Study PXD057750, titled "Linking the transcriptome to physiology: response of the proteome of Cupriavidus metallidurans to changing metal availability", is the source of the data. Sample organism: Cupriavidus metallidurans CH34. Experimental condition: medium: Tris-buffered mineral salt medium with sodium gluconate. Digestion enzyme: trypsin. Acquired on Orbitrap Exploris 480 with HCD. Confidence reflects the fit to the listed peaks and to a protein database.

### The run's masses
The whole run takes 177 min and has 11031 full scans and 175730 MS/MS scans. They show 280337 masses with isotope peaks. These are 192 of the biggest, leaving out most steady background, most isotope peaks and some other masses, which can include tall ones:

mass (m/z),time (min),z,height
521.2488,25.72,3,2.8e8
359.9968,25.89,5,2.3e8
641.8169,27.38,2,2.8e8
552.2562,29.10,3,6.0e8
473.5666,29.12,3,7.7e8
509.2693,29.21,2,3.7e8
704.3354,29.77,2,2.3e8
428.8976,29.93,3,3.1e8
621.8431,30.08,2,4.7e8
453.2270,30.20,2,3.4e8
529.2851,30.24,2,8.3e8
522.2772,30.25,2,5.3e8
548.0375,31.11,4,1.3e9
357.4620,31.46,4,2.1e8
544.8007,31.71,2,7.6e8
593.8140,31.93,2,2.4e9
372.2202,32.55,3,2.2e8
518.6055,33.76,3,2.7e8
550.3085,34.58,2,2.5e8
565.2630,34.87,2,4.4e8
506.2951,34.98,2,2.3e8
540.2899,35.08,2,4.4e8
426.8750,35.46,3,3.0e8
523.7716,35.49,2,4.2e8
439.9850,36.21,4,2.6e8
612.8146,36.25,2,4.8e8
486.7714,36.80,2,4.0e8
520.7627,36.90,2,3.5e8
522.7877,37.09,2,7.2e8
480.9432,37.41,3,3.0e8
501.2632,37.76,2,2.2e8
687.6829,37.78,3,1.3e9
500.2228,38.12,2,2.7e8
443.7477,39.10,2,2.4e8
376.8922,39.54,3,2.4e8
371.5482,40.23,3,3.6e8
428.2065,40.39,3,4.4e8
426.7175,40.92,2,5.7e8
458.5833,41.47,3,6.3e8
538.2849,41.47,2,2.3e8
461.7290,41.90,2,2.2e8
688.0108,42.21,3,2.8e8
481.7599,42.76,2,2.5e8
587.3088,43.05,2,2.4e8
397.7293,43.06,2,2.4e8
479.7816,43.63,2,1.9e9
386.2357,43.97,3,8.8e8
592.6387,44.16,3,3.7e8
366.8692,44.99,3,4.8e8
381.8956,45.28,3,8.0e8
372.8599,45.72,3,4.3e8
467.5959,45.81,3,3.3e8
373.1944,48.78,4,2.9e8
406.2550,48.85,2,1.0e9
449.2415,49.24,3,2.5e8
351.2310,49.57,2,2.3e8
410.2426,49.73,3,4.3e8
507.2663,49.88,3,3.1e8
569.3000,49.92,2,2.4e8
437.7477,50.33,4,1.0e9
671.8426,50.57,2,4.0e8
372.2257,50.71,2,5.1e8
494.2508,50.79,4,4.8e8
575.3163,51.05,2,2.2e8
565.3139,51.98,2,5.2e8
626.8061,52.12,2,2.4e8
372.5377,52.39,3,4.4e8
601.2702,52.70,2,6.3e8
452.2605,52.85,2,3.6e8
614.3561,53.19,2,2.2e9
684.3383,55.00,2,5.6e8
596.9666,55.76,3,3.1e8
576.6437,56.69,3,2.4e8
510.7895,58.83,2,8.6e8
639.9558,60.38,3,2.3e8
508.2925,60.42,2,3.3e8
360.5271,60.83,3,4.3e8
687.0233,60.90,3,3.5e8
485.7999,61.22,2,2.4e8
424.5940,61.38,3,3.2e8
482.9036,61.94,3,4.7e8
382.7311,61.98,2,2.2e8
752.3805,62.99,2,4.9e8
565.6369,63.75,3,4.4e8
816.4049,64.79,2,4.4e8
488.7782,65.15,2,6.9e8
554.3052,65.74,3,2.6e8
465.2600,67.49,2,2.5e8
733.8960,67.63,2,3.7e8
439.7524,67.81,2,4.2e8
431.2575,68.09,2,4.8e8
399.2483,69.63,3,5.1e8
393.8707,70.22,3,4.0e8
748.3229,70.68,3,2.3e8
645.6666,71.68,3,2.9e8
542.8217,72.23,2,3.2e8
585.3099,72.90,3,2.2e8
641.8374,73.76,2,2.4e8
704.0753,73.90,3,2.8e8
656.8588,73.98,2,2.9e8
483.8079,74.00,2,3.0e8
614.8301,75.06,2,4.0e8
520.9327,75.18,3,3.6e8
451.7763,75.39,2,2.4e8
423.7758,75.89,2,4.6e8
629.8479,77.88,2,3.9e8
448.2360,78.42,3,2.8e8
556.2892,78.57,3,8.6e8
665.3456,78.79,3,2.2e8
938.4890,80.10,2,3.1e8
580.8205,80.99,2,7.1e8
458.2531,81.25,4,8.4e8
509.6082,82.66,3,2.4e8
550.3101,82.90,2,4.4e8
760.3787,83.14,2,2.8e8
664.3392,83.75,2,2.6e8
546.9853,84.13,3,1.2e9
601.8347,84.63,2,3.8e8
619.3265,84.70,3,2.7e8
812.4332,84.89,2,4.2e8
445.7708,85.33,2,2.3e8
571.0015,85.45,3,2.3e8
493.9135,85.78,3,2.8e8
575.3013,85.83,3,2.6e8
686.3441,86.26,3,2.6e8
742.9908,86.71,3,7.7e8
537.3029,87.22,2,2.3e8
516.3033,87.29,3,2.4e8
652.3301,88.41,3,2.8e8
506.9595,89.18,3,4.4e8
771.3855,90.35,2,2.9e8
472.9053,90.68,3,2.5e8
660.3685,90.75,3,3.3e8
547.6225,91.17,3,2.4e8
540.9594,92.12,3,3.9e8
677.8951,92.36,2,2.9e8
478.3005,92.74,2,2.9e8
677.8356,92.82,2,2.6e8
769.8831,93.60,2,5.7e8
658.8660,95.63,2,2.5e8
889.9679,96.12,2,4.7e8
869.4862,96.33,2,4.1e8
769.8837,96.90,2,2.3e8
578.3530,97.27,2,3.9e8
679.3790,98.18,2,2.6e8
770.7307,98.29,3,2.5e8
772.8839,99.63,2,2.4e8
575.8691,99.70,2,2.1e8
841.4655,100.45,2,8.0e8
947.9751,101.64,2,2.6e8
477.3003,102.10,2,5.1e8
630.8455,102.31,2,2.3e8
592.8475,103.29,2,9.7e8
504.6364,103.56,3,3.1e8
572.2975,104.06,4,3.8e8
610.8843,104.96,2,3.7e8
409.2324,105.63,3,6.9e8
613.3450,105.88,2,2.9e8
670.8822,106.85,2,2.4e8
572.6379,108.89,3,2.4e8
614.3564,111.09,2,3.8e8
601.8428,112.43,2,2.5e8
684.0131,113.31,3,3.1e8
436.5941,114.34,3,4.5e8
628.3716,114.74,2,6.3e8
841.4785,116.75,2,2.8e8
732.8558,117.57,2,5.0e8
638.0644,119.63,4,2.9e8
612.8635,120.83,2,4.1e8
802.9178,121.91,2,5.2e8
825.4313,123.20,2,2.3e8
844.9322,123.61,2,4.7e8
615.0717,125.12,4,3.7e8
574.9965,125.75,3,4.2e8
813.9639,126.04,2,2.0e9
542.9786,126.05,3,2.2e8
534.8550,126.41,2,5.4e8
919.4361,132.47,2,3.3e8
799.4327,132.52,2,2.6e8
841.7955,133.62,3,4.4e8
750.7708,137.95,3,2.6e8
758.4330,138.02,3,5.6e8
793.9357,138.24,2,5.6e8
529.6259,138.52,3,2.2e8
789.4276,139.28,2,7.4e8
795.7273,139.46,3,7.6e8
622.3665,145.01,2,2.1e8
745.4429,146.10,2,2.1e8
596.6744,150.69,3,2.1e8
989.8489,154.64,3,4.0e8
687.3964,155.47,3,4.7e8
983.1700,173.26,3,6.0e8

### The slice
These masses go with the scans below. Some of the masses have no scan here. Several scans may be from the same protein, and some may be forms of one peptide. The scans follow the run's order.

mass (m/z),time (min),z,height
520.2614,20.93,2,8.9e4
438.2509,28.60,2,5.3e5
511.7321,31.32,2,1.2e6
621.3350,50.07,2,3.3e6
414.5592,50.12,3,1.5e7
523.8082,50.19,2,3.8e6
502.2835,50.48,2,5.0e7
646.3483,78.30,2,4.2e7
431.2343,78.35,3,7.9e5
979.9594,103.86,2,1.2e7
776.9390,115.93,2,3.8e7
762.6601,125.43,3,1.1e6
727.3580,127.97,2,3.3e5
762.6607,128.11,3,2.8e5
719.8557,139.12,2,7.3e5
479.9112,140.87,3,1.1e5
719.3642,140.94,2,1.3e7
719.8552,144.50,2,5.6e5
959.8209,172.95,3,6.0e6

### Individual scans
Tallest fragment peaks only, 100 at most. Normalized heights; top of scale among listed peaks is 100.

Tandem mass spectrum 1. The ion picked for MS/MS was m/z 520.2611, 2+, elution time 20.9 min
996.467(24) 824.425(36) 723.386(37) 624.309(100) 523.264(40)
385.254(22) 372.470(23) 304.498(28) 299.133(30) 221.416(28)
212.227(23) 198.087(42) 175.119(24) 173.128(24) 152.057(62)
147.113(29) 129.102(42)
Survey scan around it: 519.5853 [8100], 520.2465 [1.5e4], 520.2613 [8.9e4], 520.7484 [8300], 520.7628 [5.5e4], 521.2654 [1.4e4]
Best candidate: GSATVTYQGR - firm, 98%
Source protein: Lysine--tRNA ligase (lysS, Q1LPK6)
Matched peaks: 175.12 y1, 523.26 y4, 624.31 y5, 824.43 y7, 198.09 b3-18, 299.13 b4-18

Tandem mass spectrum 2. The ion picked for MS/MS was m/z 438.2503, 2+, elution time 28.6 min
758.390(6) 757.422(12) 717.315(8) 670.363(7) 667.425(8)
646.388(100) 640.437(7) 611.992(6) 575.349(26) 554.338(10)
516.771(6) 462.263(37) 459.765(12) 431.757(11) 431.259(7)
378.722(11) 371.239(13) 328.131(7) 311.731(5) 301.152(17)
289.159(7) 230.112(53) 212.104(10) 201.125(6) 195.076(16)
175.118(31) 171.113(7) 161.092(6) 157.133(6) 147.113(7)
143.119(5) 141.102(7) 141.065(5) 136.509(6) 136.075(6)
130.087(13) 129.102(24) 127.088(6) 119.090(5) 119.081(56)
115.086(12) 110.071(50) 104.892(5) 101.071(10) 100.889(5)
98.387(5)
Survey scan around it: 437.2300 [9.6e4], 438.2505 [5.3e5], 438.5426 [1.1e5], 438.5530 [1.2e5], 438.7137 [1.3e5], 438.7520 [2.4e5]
Best candidate: TQAISSIR - fair, 75%
Source protein: Lysine--tRNA ligase (lysS, Q1LPK6), if the peptide is right
Matched peaks: 175.12 y1, 462.26 y4, 575.35 y5, 646.39 y6, 230.11 b2, 301.15 b3, 757.42 y7-17, 378.72 y7-18^2, 212.10 b2-18, 201.13 internal IS, 101.07 immonium Q

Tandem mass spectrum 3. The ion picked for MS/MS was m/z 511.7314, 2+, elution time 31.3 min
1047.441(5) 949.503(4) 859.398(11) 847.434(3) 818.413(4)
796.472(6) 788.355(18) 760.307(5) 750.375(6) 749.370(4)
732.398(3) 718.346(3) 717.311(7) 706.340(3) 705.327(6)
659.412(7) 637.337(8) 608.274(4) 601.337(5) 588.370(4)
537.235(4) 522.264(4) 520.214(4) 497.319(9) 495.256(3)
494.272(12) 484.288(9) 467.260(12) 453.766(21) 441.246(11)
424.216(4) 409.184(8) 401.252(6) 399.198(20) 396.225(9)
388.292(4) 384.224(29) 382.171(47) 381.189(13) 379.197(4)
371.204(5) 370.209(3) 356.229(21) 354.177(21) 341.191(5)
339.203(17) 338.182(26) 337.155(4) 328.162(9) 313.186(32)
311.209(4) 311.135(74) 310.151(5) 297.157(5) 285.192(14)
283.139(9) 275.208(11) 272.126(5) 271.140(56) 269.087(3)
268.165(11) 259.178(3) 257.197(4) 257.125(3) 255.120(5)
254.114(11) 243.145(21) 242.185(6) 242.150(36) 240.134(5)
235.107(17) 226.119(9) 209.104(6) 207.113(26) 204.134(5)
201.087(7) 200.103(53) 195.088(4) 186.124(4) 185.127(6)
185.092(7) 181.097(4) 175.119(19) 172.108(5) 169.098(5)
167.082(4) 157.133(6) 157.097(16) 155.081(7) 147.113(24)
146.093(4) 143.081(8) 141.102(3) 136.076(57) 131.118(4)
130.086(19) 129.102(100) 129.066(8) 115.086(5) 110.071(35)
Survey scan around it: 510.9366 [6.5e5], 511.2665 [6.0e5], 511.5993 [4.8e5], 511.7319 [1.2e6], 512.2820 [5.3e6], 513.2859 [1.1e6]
Best candidate: YAAYTDYR - fair, 70%
Source protein: Lysine--tRNA ligase (lysS, Q1LPK6), if the peptide is right
Matched peaks: 175.12 y1, 338.18 y2, 788.36 y6, 859.40 y7, 235.11 b2, 537.24 y4-17, 207.11 a2, 136.08 immonium Y

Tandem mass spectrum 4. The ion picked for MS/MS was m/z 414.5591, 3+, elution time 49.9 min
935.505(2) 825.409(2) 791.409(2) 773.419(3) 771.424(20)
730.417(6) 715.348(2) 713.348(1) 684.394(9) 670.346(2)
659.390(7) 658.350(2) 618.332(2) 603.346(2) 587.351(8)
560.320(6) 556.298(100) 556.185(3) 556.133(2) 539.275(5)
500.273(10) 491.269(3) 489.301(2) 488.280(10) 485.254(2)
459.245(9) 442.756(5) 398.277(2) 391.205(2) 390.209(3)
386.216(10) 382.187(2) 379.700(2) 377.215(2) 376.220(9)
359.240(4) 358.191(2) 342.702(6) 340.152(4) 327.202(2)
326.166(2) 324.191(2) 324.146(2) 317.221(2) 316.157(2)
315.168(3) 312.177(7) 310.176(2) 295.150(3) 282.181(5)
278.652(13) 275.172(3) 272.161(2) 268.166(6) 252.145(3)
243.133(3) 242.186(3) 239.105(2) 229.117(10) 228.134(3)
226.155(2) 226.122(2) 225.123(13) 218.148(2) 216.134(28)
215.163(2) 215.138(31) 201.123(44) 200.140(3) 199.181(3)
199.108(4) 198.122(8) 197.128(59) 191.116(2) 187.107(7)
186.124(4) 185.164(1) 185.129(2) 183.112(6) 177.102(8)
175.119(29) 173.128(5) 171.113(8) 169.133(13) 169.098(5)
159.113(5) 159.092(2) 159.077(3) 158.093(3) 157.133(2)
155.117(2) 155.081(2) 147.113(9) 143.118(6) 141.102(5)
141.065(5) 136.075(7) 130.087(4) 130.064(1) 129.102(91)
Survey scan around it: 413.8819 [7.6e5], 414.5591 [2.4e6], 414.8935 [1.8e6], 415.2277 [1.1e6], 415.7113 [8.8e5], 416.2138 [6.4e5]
Best candidate: ELDLSKPFHR - firm, 99%
Source protein: Lysine--tRNA ligase (lysS, Q1LPK6)
Matched peaks: 175.12 y1, 312.18 y2, 459.25 y3, 556.30 y4, 278.65 y4^2, 684.39 y5, 342.70 y5^2, 771.42 y6, 386.22 y6^2, 442.76 y7^2, 500.27 y8^2, 243.13 b2, 158.09 y1-17, 295.15 y2-17, 539.28 y4-17, 377.22 y6-18^2, 491.27 y8-18^2, 225.12 b2-18, 340.15 b3-18, 215.14 a2, 382.19 internal PFH

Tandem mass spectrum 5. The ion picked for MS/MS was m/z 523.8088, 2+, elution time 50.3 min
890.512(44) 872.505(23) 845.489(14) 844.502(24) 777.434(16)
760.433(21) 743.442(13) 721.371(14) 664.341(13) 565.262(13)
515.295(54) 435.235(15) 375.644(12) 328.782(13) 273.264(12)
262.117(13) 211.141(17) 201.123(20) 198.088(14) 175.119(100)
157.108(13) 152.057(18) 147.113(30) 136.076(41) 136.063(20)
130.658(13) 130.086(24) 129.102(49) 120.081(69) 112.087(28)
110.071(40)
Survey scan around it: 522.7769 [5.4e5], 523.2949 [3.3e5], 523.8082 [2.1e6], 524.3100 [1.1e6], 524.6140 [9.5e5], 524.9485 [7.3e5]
Best candidate: RLIVGGFER - firm, 99%
Source protein: Lysine--tRNA ligase (lysS, Q1LPK6)
Matched peaks: 175.12 y1, 565.26 y5, 664.34 y6, 777.43 y7, 890.51 y8, 743.44 b7, 872.51 b8, 157.11 y1-18, 844.50 a8, 515.30 p-17^2, 262.12 internal GGF, 112.09 immonium R-17, 120.08 immonium F

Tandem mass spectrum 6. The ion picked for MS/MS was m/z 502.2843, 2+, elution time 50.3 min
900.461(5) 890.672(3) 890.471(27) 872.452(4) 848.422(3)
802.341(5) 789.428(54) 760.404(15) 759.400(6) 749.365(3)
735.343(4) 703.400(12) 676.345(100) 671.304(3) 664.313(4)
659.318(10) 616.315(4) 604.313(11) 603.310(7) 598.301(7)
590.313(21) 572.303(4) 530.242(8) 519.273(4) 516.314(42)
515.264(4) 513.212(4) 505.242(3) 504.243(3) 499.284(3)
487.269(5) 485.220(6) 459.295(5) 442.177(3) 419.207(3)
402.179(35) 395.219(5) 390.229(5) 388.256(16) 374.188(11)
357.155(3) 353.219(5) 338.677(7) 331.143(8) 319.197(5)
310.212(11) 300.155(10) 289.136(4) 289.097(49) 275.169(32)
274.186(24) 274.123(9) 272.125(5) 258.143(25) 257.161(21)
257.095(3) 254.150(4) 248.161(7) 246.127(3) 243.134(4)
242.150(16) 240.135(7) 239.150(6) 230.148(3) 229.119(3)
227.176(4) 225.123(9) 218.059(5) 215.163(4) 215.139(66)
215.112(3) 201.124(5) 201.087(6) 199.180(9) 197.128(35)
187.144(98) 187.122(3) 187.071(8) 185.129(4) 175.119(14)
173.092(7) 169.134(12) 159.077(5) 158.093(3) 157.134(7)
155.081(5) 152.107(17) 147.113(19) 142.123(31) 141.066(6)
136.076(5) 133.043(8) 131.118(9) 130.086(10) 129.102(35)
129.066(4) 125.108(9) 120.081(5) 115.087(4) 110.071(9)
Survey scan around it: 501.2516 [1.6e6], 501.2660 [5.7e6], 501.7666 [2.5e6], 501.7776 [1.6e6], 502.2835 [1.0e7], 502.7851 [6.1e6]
Best candidate: LTIC(cam)GAIQK - firm, 99%
Source protein: Lysine--tRNA ligase (lysS, Q1LPK6)
Matched peaks: 147.11 y1, 275.17 y2, 388.26 y3, 459.30 y4, 230.15 y4^2, 516.31 y5, 676.35 y6, 338.68 y6^2, 789.43 y7, 395.22 y7^2, 890.47 y8, 215.14 b2, 616.32 b6, 129.10 y1-18, 130.09 y1-17, 257.16 y2-18, 258.14 y2-17, 499.28 y5-17, 659.32 y6-17, 872.45 y8-18, 197.13 b2-18, 310.21 b3-18, 598.30 b6-18, 187.14 a2, 129.07 internal GA, 157.13 internal AI-28, 185.13 internal AI, 218.06 internal C(cam)G, 242.15 internal IQ, 246.13 internal IC(cam)-28, 274.12 internal IC(cam), 289.10 internal C(cam)GA, 331.14 internal IC(cam)G, 402.18 internal IC(cam)GA, 133.04 immonium C(cam)

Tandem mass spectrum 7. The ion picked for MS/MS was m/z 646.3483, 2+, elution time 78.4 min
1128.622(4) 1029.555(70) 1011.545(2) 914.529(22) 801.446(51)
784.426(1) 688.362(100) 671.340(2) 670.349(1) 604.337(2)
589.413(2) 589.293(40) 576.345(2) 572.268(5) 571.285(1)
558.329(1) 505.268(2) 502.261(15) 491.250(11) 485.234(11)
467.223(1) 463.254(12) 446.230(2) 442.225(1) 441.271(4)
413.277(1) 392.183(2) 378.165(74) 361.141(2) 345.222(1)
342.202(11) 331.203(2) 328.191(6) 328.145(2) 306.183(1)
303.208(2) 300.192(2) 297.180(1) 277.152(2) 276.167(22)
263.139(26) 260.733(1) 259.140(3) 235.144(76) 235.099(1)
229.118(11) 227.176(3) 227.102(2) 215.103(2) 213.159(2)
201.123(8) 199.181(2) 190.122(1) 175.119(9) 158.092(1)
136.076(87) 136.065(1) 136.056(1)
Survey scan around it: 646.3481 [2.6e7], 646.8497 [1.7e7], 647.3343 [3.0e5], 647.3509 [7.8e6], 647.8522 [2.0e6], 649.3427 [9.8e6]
Best candidate: YVDLIVSPETR - firm, 99%
Source protein: Lysine--tRNA ligase (lysS, Q1LPK6)
Matched peaks: 175.12 y1, 276.17 y2, 502.26 y4, 589.29 y5, 688.36 y6, 801.45 y7, 914.53 y8, 1029.56 y9, 1128.62 y10, 263.14 b2, 378.17 b3, 491.25 b4, 604.34 b5, 158.09 y1-17, 259.14 y2-17, 485.23 y4-17, 571.29 y5-18, 572.27 y5-17, 670.35 y6-18, 671.34 y6-17, 784.43 y7-17, 1011.55 y9-18, 235.14 a2, 463.25 a4, 199.18 internal LI-28, 201.12 internal DL-28, 213.16 internal IV, 215.10 internal VD, 227.10 internal PE, 227.18 internal LI, 229.12 internal DL, 300.19 internal IVS, 342.20 internal DLI, 413.28 internal LIVS, 441.27 internal VDLI, 136.08 immonium Y

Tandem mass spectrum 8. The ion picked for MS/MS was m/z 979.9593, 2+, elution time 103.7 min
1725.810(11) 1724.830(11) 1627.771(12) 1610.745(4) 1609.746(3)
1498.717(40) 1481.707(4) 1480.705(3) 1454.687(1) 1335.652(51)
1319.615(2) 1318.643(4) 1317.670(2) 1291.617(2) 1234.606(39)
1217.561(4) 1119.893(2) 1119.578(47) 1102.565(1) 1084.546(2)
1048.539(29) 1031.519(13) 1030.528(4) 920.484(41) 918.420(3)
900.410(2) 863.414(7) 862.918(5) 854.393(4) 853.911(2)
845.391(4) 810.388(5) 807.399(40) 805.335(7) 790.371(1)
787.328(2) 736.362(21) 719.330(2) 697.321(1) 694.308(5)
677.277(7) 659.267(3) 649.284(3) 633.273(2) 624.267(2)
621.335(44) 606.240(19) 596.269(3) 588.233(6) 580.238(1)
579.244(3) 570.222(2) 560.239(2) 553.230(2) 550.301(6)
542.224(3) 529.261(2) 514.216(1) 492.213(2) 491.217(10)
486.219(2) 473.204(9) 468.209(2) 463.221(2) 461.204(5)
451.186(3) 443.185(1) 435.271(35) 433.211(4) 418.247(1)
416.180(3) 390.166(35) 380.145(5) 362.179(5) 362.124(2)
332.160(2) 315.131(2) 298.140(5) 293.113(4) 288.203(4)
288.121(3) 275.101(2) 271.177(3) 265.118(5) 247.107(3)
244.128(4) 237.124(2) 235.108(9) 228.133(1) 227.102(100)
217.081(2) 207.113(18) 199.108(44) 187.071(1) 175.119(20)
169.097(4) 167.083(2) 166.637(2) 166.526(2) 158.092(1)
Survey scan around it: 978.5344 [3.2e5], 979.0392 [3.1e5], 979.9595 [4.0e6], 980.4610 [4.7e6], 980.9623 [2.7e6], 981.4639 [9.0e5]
Best candidate: YAPEYTDAQLADADFLR - firm, 99%
Source protein: Lysine--tRNA ligase (lysS, Q1LPK6)
Matched peaks: 175.12 y1, 288.20 y2, 435.27 y3, 550.30 y4, 621.34 y5, 736.36 y6, 807.40 y7, 920.48 y8, 1048.54 y9, 1119.58 y10, 1234.61 y11, 1335.65 y12, 1498.72 y13, 1627.77 y14, 235.11 b2, 332.16 b3, 461.20 b4, 624.27 b5, 158.09 y1-17, 271.18 y2-17, 418.25 y3-17, 719.33 y6-17, 790.37 y7-17, 1030.53 y9-18, 1031.52 y9-17, 1480.71 y13-18, 1609.75 y14-18, 1610.75 y14-17, 853.91 y15-18^2, 854.39 y15-17^2, 207.11 a2, 433.21 a4, 596.27 a5, 169.10 internal AP, 187.07 internal DA, 199.11 internal PE-28, 217.08 internal TD, 227.10 internal PE, 237.12 internal YT-28, 247.11 internal YT-18, 265.12 internal YT, 275.10 internal EY-18, 288.12 internal TDA, 293.11 internal EY, 298.14 internal APE, 315.13 internal DAQ, 380.15 internal YTD, 390.17 internal PEY, 416.18 internal TDAQ, 451.19 internal YTDA, 491.22 internal PEYT, 606.24 internal PEYTD, 677.28 internal PEYTDA, 1481.71 y13-18 13C

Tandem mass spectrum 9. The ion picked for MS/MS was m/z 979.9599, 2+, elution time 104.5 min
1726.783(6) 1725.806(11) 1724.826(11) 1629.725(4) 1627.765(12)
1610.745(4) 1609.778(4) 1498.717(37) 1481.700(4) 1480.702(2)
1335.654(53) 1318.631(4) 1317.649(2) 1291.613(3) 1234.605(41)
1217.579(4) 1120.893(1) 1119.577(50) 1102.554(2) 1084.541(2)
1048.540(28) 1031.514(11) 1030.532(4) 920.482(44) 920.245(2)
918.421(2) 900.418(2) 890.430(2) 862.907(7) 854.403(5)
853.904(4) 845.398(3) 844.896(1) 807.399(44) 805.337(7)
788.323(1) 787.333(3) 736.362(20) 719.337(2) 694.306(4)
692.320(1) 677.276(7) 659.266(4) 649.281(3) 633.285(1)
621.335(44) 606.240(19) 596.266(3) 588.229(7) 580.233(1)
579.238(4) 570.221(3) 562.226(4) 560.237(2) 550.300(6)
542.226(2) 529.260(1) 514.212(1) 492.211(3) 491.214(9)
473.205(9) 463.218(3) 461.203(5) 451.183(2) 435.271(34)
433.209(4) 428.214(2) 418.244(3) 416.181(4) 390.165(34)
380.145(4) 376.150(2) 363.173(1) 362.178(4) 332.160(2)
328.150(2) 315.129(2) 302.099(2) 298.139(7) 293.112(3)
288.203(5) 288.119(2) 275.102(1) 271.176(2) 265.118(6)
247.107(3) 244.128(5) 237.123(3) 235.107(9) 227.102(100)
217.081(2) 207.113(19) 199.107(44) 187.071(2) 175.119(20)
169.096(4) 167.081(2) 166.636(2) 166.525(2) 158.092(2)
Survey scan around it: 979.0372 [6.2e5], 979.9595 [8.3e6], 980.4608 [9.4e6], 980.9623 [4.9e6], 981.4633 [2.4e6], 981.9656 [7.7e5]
The same precursor as scan 8. The peaks in common include that scan's y7, y8, y9, y10, y11, y12, y13 and y14.
Best candidate: YAPEYTDAQLADADFLR - firm, 99%
Source protein: Lysine--tRNA ligase (lysS, Q1LPK6)
Matched peaks: 175.12 y1, 288.20 y2, 435.27 y3, 550.30 y4, 621.34 y5, 736.36 y6, 807.40 y7, 920.48 y8, 1048.54 y9, 1119.58 y10, 1234.61 y11, 1335.65 y12, 1498.72 y13, 1627.77 y14, 862.91 y15^2, 235.11 b2, 332.16 b3, 461.20 b4, 158.09 y1-17, 271.18 y2-17, 418.24 y3-17, 719.34 y6-17, 1030.53 y9-18, 1031.51 y9-17, 1102.55 y10-17, 1217.58 y11-17, 1317.65 y12-18, 1318.63 y12-17, 1480.70 y13-18, 1481.70 y13-17, 1610.75 y14-17, 853.90 y15-18^2, 854.40 y15-17^2, 207.11 a2, 433.21 a4, 169.10 internal AP, 187.07 internal DA, 199.11 internal PE-28, 217.08 internal TD, 227.10 internal PE, 237.12 internal YT-28, 247.11 internal YT-18, 265.12 internal YT, 275.10 internal EY-18, 288.12 internal TDA, 293.11 internal EY, 298.14 internal APE, 302.10 internal DAD, 315.13 internal DAQ, 380.15 internal YTD, 390.17 internal PEY, 428.21 internal DAQL, 451.18 internal YTDA, 491.21 internal PEYT, 606.24 internal PEYTD, 677.28 internal PEYTDA

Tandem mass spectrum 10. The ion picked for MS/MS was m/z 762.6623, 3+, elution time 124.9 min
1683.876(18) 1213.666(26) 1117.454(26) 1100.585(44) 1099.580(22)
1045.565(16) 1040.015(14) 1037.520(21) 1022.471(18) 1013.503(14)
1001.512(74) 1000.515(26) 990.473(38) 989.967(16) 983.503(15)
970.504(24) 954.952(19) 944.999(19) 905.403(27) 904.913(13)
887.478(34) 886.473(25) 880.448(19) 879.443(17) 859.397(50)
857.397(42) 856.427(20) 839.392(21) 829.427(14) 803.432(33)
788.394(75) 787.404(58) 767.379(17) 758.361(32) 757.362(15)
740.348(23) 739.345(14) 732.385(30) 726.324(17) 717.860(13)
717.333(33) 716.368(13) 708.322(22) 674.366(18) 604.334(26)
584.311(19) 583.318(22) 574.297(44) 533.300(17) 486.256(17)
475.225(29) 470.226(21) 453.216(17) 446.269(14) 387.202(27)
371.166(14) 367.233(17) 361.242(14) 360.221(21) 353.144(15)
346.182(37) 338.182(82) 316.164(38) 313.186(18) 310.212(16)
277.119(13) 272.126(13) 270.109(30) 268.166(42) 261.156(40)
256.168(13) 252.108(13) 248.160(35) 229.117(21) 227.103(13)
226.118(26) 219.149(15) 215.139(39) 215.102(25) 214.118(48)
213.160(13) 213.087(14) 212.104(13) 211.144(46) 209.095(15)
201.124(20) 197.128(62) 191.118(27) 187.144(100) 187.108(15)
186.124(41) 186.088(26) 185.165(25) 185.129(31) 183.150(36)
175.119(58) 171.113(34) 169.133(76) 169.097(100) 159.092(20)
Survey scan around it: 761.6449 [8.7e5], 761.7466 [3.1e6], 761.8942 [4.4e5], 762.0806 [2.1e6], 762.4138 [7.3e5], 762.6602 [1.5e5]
Best candidate: HNPEFTMMEFYAAYTDYR - good, 90%
Source protein: Lysine--tRNA ligase (lysS, Q1LPK6)
Matched peaks: 175.12 y1, 338.18 y2, 453.22 y3, 717.33 y5, 859.40 y7, 1022.47 y8, 252.11 b2, 726.32 b6, 1117.45 b9, 708.32 b6-18
Probable co-eluting peptide: TIPAFAPGDTVIVNVNVVEGNR, charge 3, m/z 761.41; its peaks: 215.14 b2, 346.18 y3, 475.23 y4, 574.30 y5, 787.40 y7, 886.47 y8, 1000.52 y9

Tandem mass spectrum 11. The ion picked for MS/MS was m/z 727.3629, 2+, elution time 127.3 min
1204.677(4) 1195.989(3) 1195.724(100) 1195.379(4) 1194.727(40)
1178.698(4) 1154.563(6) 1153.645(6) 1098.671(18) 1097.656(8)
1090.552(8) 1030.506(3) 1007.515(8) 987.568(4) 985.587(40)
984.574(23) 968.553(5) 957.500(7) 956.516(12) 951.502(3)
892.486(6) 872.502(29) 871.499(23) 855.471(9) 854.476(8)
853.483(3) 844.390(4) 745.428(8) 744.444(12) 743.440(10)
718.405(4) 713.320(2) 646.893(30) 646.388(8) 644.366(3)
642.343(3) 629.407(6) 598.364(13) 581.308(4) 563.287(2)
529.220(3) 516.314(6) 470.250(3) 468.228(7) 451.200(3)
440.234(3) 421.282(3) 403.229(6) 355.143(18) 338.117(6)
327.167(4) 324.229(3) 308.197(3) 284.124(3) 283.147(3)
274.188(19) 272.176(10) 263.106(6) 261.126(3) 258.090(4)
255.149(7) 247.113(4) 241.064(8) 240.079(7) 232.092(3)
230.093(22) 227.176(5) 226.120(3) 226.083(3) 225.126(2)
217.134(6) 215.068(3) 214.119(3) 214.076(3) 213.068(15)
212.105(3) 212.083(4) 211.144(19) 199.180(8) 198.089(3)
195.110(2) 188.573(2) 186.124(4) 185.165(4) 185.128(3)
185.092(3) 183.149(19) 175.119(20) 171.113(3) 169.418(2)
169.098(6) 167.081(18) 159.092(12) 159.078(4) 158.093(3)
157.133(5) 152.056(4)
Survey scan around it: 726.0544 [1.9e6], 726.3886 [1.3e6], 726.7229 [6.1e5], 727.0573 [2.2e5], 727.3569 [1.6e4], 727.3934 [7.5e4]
Best candidate: WLM(ox)DFTENLIR - good, 90%
Source protein: Lysine--tRNA ligase (lysS, Q1LPK6)
Matched peaks: 175.12 y1, 644.37 y5, 745.43 y6, 892.49 y7, 1007.52 y8, 1154.56 y9, 158.09 y1-17, 1090.55 y9-64, 272.18 a2, 159.09 immonium W

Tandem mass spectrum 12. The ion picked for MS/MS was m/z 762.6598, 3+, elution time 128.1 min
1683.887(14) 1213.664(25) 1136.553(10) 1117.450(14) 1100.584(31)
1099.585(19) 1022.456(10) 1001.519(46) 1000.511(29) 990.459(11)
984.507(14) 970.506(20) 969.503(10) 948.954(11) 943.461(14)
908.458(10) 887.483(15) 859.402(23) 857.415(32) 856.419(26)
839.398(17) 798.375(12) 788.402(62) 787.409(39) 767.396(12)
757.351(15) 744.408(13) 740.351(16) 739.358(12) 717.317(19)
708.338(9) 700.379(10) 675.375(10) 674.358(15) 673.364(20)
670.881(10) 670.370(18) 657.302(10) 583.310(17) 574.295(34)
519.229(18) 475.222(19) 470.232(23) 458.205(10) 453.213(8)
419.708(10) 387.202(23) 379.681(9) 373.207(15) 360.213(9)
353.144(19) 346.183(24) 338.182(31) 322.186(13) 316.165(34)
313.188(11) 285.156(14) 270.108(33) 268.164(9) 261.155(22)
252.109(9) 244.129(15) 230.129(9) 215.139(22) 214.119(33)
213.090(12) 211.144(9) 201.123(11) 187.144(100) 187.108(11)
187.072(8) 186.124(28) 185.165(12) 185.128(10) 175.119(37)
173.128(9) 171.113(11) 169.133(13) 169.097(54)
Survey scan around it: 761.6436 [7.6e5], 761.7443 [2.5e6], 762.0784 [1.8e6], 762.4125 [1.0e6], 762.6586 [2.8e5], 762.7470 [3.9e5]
Same precursor as scan 10, but 3 min later. The peaks in common include scan 10's b2, b9, y1, y2, y3, y5, y7 and y8.
Best candidate: HNPEFTMMEFYAAYTDYR - good, 90%
Source protein: Lysine--tRNA ligase (lysS, Q1LPK6)
Matched peaks: 175.12 y1, 338.18 y2, 453.21 y3, 717.32 y5, 859.40 y7, 1022.46 y8, 252.11 b2, 1117.45 b9
Probable co-eluting peptide: TIPAFAPGDTVIVNVNVVEGNR, charge 3, m/z 761.41; its peaks: 215.14 b2, 346.18 y3, 574.30 y5, 673.36 y6, 787.41 y7, 1000.51 y9, 1099.59 y10

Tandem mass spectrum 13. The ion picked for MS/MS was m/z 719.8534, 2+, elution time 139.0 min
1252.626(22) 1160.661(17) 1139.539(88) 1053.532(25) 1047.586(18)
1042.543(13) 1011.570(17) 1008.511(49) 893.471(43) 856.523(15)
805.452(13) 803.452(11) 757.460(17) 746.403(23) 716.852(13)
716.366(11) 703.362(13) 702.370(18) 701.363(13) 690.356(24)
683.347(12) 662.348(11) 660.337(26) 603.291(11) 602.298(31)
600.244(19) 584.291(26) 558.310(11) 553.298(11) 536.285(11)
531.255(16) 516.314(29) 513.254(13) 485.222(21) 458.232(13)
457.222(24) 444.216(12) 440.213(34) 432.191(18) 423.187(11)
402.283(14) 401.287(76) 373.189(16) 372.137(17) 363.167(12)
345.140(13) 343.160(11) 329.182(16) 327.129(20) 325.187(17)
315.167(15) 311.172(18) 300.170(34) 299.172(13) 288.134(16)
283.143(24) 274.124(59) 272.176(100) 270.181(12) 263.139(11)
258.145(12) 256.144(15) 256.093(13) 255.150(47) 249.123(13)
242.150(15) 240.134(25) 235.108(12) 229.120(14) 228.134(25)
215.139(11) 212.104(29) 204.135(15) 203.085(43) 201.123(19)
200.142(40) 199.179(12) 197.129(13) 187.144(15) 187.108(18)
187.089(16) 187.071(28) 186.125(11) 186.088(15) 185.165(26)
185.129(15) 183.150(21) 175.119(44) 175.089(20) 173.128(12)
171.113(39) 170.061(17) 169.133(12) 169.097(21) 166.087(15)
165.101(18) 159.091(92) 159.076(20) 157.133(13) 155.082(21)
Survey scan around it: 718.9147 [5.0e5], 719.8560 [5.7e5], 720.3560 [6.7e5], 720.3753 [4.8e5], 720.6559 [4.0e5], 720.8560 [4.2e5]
Best candidate: WLMDFTEN(deam)LIR - firm, 99%
Source protein: Lysine--tRNA ligase (lysS, Q1LPK6)
Matched peaks: 175.12 y1, 401.29 y3, 516.31 y4, 746.40 y6, 893.47 y7, 1139.54 y9, 1252.63 y10, 300.17 b2, 272.18 a2, 159.09 immonium W

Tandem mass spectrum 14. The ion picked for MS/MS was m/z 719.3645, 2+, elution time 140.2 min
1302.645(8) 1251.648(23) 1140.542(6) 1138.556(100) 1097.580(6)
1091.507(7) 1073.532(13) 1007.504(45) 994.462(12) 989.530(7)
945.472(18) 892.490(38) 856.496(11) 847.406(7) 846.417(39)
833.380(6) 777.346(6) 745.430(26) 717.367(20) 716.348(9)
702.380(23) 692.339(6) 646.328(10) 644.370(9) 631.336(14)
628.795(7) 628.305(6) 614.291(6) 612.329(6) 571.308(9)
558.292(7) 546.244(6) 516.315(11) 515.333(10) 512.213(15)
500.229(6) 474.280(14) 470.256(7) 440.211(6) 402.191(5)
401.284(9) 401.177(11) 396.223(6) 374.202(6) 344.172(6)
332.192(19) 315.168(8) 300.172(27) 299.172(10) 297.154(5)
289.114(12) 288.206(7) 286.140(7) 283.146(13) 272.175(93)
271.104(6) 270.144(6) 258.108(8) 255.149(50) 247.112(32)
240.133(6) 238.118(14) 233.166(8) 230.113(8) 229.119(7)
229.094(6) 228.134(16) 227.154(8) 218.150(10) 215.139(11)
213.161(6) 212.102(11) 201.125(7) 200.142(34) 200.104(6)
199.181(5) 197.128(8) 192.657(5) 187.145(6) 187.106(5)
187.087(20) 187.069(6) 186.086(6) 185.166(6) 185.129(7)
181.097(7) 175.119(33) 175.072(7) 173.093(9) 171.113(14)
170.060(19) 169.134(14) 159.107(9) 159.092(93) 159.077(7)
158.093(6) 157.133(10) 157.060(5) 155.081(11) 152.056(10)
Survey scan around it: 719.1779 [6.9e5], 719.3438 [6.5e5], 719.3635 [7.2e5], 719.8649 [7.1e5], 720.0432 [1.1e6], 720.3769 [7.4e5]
Compared with scan 13, this peptide measures about 0.98 Da lighter. Shared peaks include that scan's b2, y1 and y3. Shifted by that mass: that scan's y4 to 515.33, y6 to 745.43, y7 to 892.49, y9 to 1138.56, y10 to 1251.65.
Best candidate: WLMDFTENLIR - firm, 99%
Source protein: Lysine--tRNA ligase (lysS, Q1LPK6)
Matched peaks: 175.12 y1, 288.21 y2, 401.28 y3, 515.33 y4, 644.37 y5, 745.43 y6, 892.49 y7, 1007.50 y8, 1138.56 y9, 1251.65 y10, 300.17 b2, 546.24 b4, 158.09 y1-17, 272.18 a2, 159.09 immonium W

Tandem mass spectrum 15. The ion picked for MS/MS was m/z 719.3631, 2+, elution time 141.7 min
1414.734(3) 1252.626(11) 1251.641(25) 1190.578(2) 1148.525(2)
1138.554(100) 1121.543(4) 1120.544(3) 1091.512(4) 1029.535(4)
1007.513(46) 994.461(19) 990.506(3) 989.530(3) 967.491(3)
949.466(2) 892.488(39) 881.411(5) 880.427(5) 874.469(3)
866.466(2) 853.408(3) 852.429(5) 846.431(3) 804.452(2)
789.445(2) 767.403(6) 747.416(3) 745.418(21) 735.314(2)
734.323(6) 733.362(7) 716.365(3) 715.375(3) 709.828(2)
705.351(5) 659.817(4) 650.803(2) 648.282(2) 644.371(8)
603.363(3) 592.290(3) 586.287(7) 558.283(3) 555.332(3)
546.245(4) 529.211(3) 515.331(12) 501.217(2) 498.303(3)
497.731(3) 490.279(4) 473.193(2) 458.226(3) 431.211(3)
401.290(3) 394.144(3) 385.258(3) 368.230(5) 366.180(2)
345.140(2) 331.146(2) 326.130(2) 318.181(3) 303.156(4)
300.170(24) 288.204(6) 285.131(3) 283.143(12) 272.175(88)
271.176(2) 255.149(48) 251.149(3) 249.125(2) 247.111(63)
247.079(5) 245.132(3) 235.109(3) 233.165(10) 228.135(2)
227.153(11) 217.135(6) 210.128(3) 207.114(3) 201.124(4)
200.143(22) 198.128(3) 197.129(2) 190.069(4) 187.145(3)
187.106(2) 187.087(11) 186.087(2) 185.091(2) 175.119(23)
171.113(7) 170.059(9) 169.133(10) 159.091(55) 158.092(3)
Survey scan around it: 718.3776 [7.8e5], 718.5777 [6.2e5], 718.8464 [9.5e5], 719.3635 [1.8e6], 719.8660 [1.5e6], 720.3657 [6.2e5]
The same precursor as scan 14, but 2 min later. Recurring here: scan 14's y3, y4, y5, y6, y7, y8, y9 and y10.
Best candidate: WLMDFTENLIR - firm, 99%
Source protein: Lysine--tRNA ligase (lysS, Q1LPK6)
Matched peaks: 175.12 y1, 288.20 y2, 401.29 y3, 515.33 y4, 644.37 y5, 745.42 y6, 892.49 y7, 1007.51 y8, 1138.55 y9, 1251.64 y10, 300.17 b2, 431.21 b3, 546.25 b4, 158.09 y1-17, 271.18 y2-17, 498.30 y4-17, 874.47 y7-18, 1120.54 y9-18, 1121.54 y9-17, 272.18 a2, 217.14 internal LM-28, 228.14 internal NL, 245.13 internal LM, 249.13 internal FT, 345.14 internal TEN, 394.14 internal MDF, 458.23 internal TENL, 159.09 immonium W

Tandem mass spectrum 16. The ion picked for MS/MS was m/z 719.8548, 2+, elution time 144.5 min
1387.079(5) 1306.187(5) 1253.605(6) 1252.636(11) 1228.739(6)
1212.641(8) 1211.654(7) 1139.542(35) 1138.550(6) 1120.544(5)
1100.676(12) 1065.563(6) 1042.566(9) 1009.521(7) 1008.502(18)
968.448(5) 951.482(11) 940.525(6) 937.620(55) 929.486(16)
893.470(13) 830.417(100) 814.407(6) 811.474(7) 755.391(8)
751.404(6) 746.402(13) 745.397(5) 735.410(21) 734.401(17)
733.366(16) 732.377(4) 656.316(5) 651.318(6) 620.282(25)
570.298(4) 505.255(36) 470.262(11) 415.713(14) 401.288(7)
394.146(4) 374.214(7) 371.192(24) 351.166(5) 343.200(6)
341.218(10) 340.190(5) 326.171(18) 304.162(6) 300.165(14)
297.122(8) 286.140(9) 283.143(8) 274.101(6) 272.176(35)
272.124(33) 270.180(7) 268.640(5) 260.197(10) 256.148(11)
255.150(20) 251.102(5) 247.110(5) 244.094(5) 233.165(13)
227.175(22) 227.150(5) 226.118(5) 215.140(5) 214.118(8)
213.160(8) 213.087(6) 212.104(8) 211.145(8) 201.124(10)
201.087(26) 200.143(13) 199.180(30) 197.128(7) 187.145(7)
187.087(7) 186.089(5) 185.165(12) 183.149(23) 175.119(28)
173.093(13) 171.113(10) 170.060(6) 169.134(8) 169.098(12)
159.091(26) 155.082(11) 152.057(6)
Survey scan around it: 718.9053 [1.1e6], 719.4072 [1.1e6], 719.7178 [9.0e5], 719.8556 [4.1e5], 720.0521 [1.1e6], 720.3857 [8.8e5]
Same precursor as scan 13, but 5 min later. Shared peaks include that scan's b2, y1, y3, y6, y7, y9 and y10.
Best candidate: WLMDFTEN(deam)LIR - good, 95%
Source protein: Lysine--tRNA ligase (lysS, Q1LPK6)
Matched peaks: 175.12 y1, 401.29 y3, 746.40 y6, 893.47 y7, 1008.50 y8, 1139.54 y9, 1252.64 y10, 300.17 b2, 272.18 a2, 159.09 immonium W

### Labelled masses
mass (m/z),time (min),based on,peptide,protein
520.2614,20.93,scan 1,GSATVTYQGR,lysS
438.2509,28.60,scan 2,TQAISSIR (uncertain),"lysS, if the peptide is right"
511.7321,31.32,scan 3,YAAYTDYR (uncertain),"lysS, if the peptide is right"
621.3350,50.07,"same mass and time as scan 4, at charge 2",ELDLSKPFHR,lysS
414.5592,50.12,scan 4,ELDLSKPFHR,lysS
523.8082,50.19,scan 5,RLIVGGFER,lysS
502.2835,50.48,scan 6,LTIC(cam)GAIQK,lysS
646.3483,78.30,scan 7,YVDLIVSPETR,lysS
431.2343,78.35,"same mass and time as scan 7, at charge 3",YVDLIVSPETR,lysS
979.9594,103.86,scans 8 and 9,YAPEYTDAQLADADFLR,lysS
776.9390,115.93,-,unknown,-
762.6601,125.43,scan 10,HNPEFTMMEFYAAYTDYR,lysS
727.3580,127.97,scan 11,WLM(ox)DFTENLIR,lysS
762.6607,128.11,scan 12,HNPEFTMMEFYAAYTDYR,lysS
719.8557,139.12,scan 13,WLMDFTEN(deam)LIR,lysS
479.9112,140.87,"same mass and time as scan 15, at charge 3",WLMDFTENLIR,lysS
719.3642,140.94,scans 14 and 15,WLMDFTENLIR,lysS
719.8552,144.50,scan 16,WLMDFTEN(deam)LIR,lysS
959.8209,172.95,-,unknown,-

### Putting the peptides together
- Scans 1, 4, 5, 6, 7, 8, 9, 10, 11, 12, 13, 14, 15 and 16: 8 peptides of Lysine--tRNA ligase (lysS, Q1LPK6). These scans cover residues 176-186, 251-259, 276-304 and 312-357 of its 515 residues. Scans 2 and 3 may belong here too.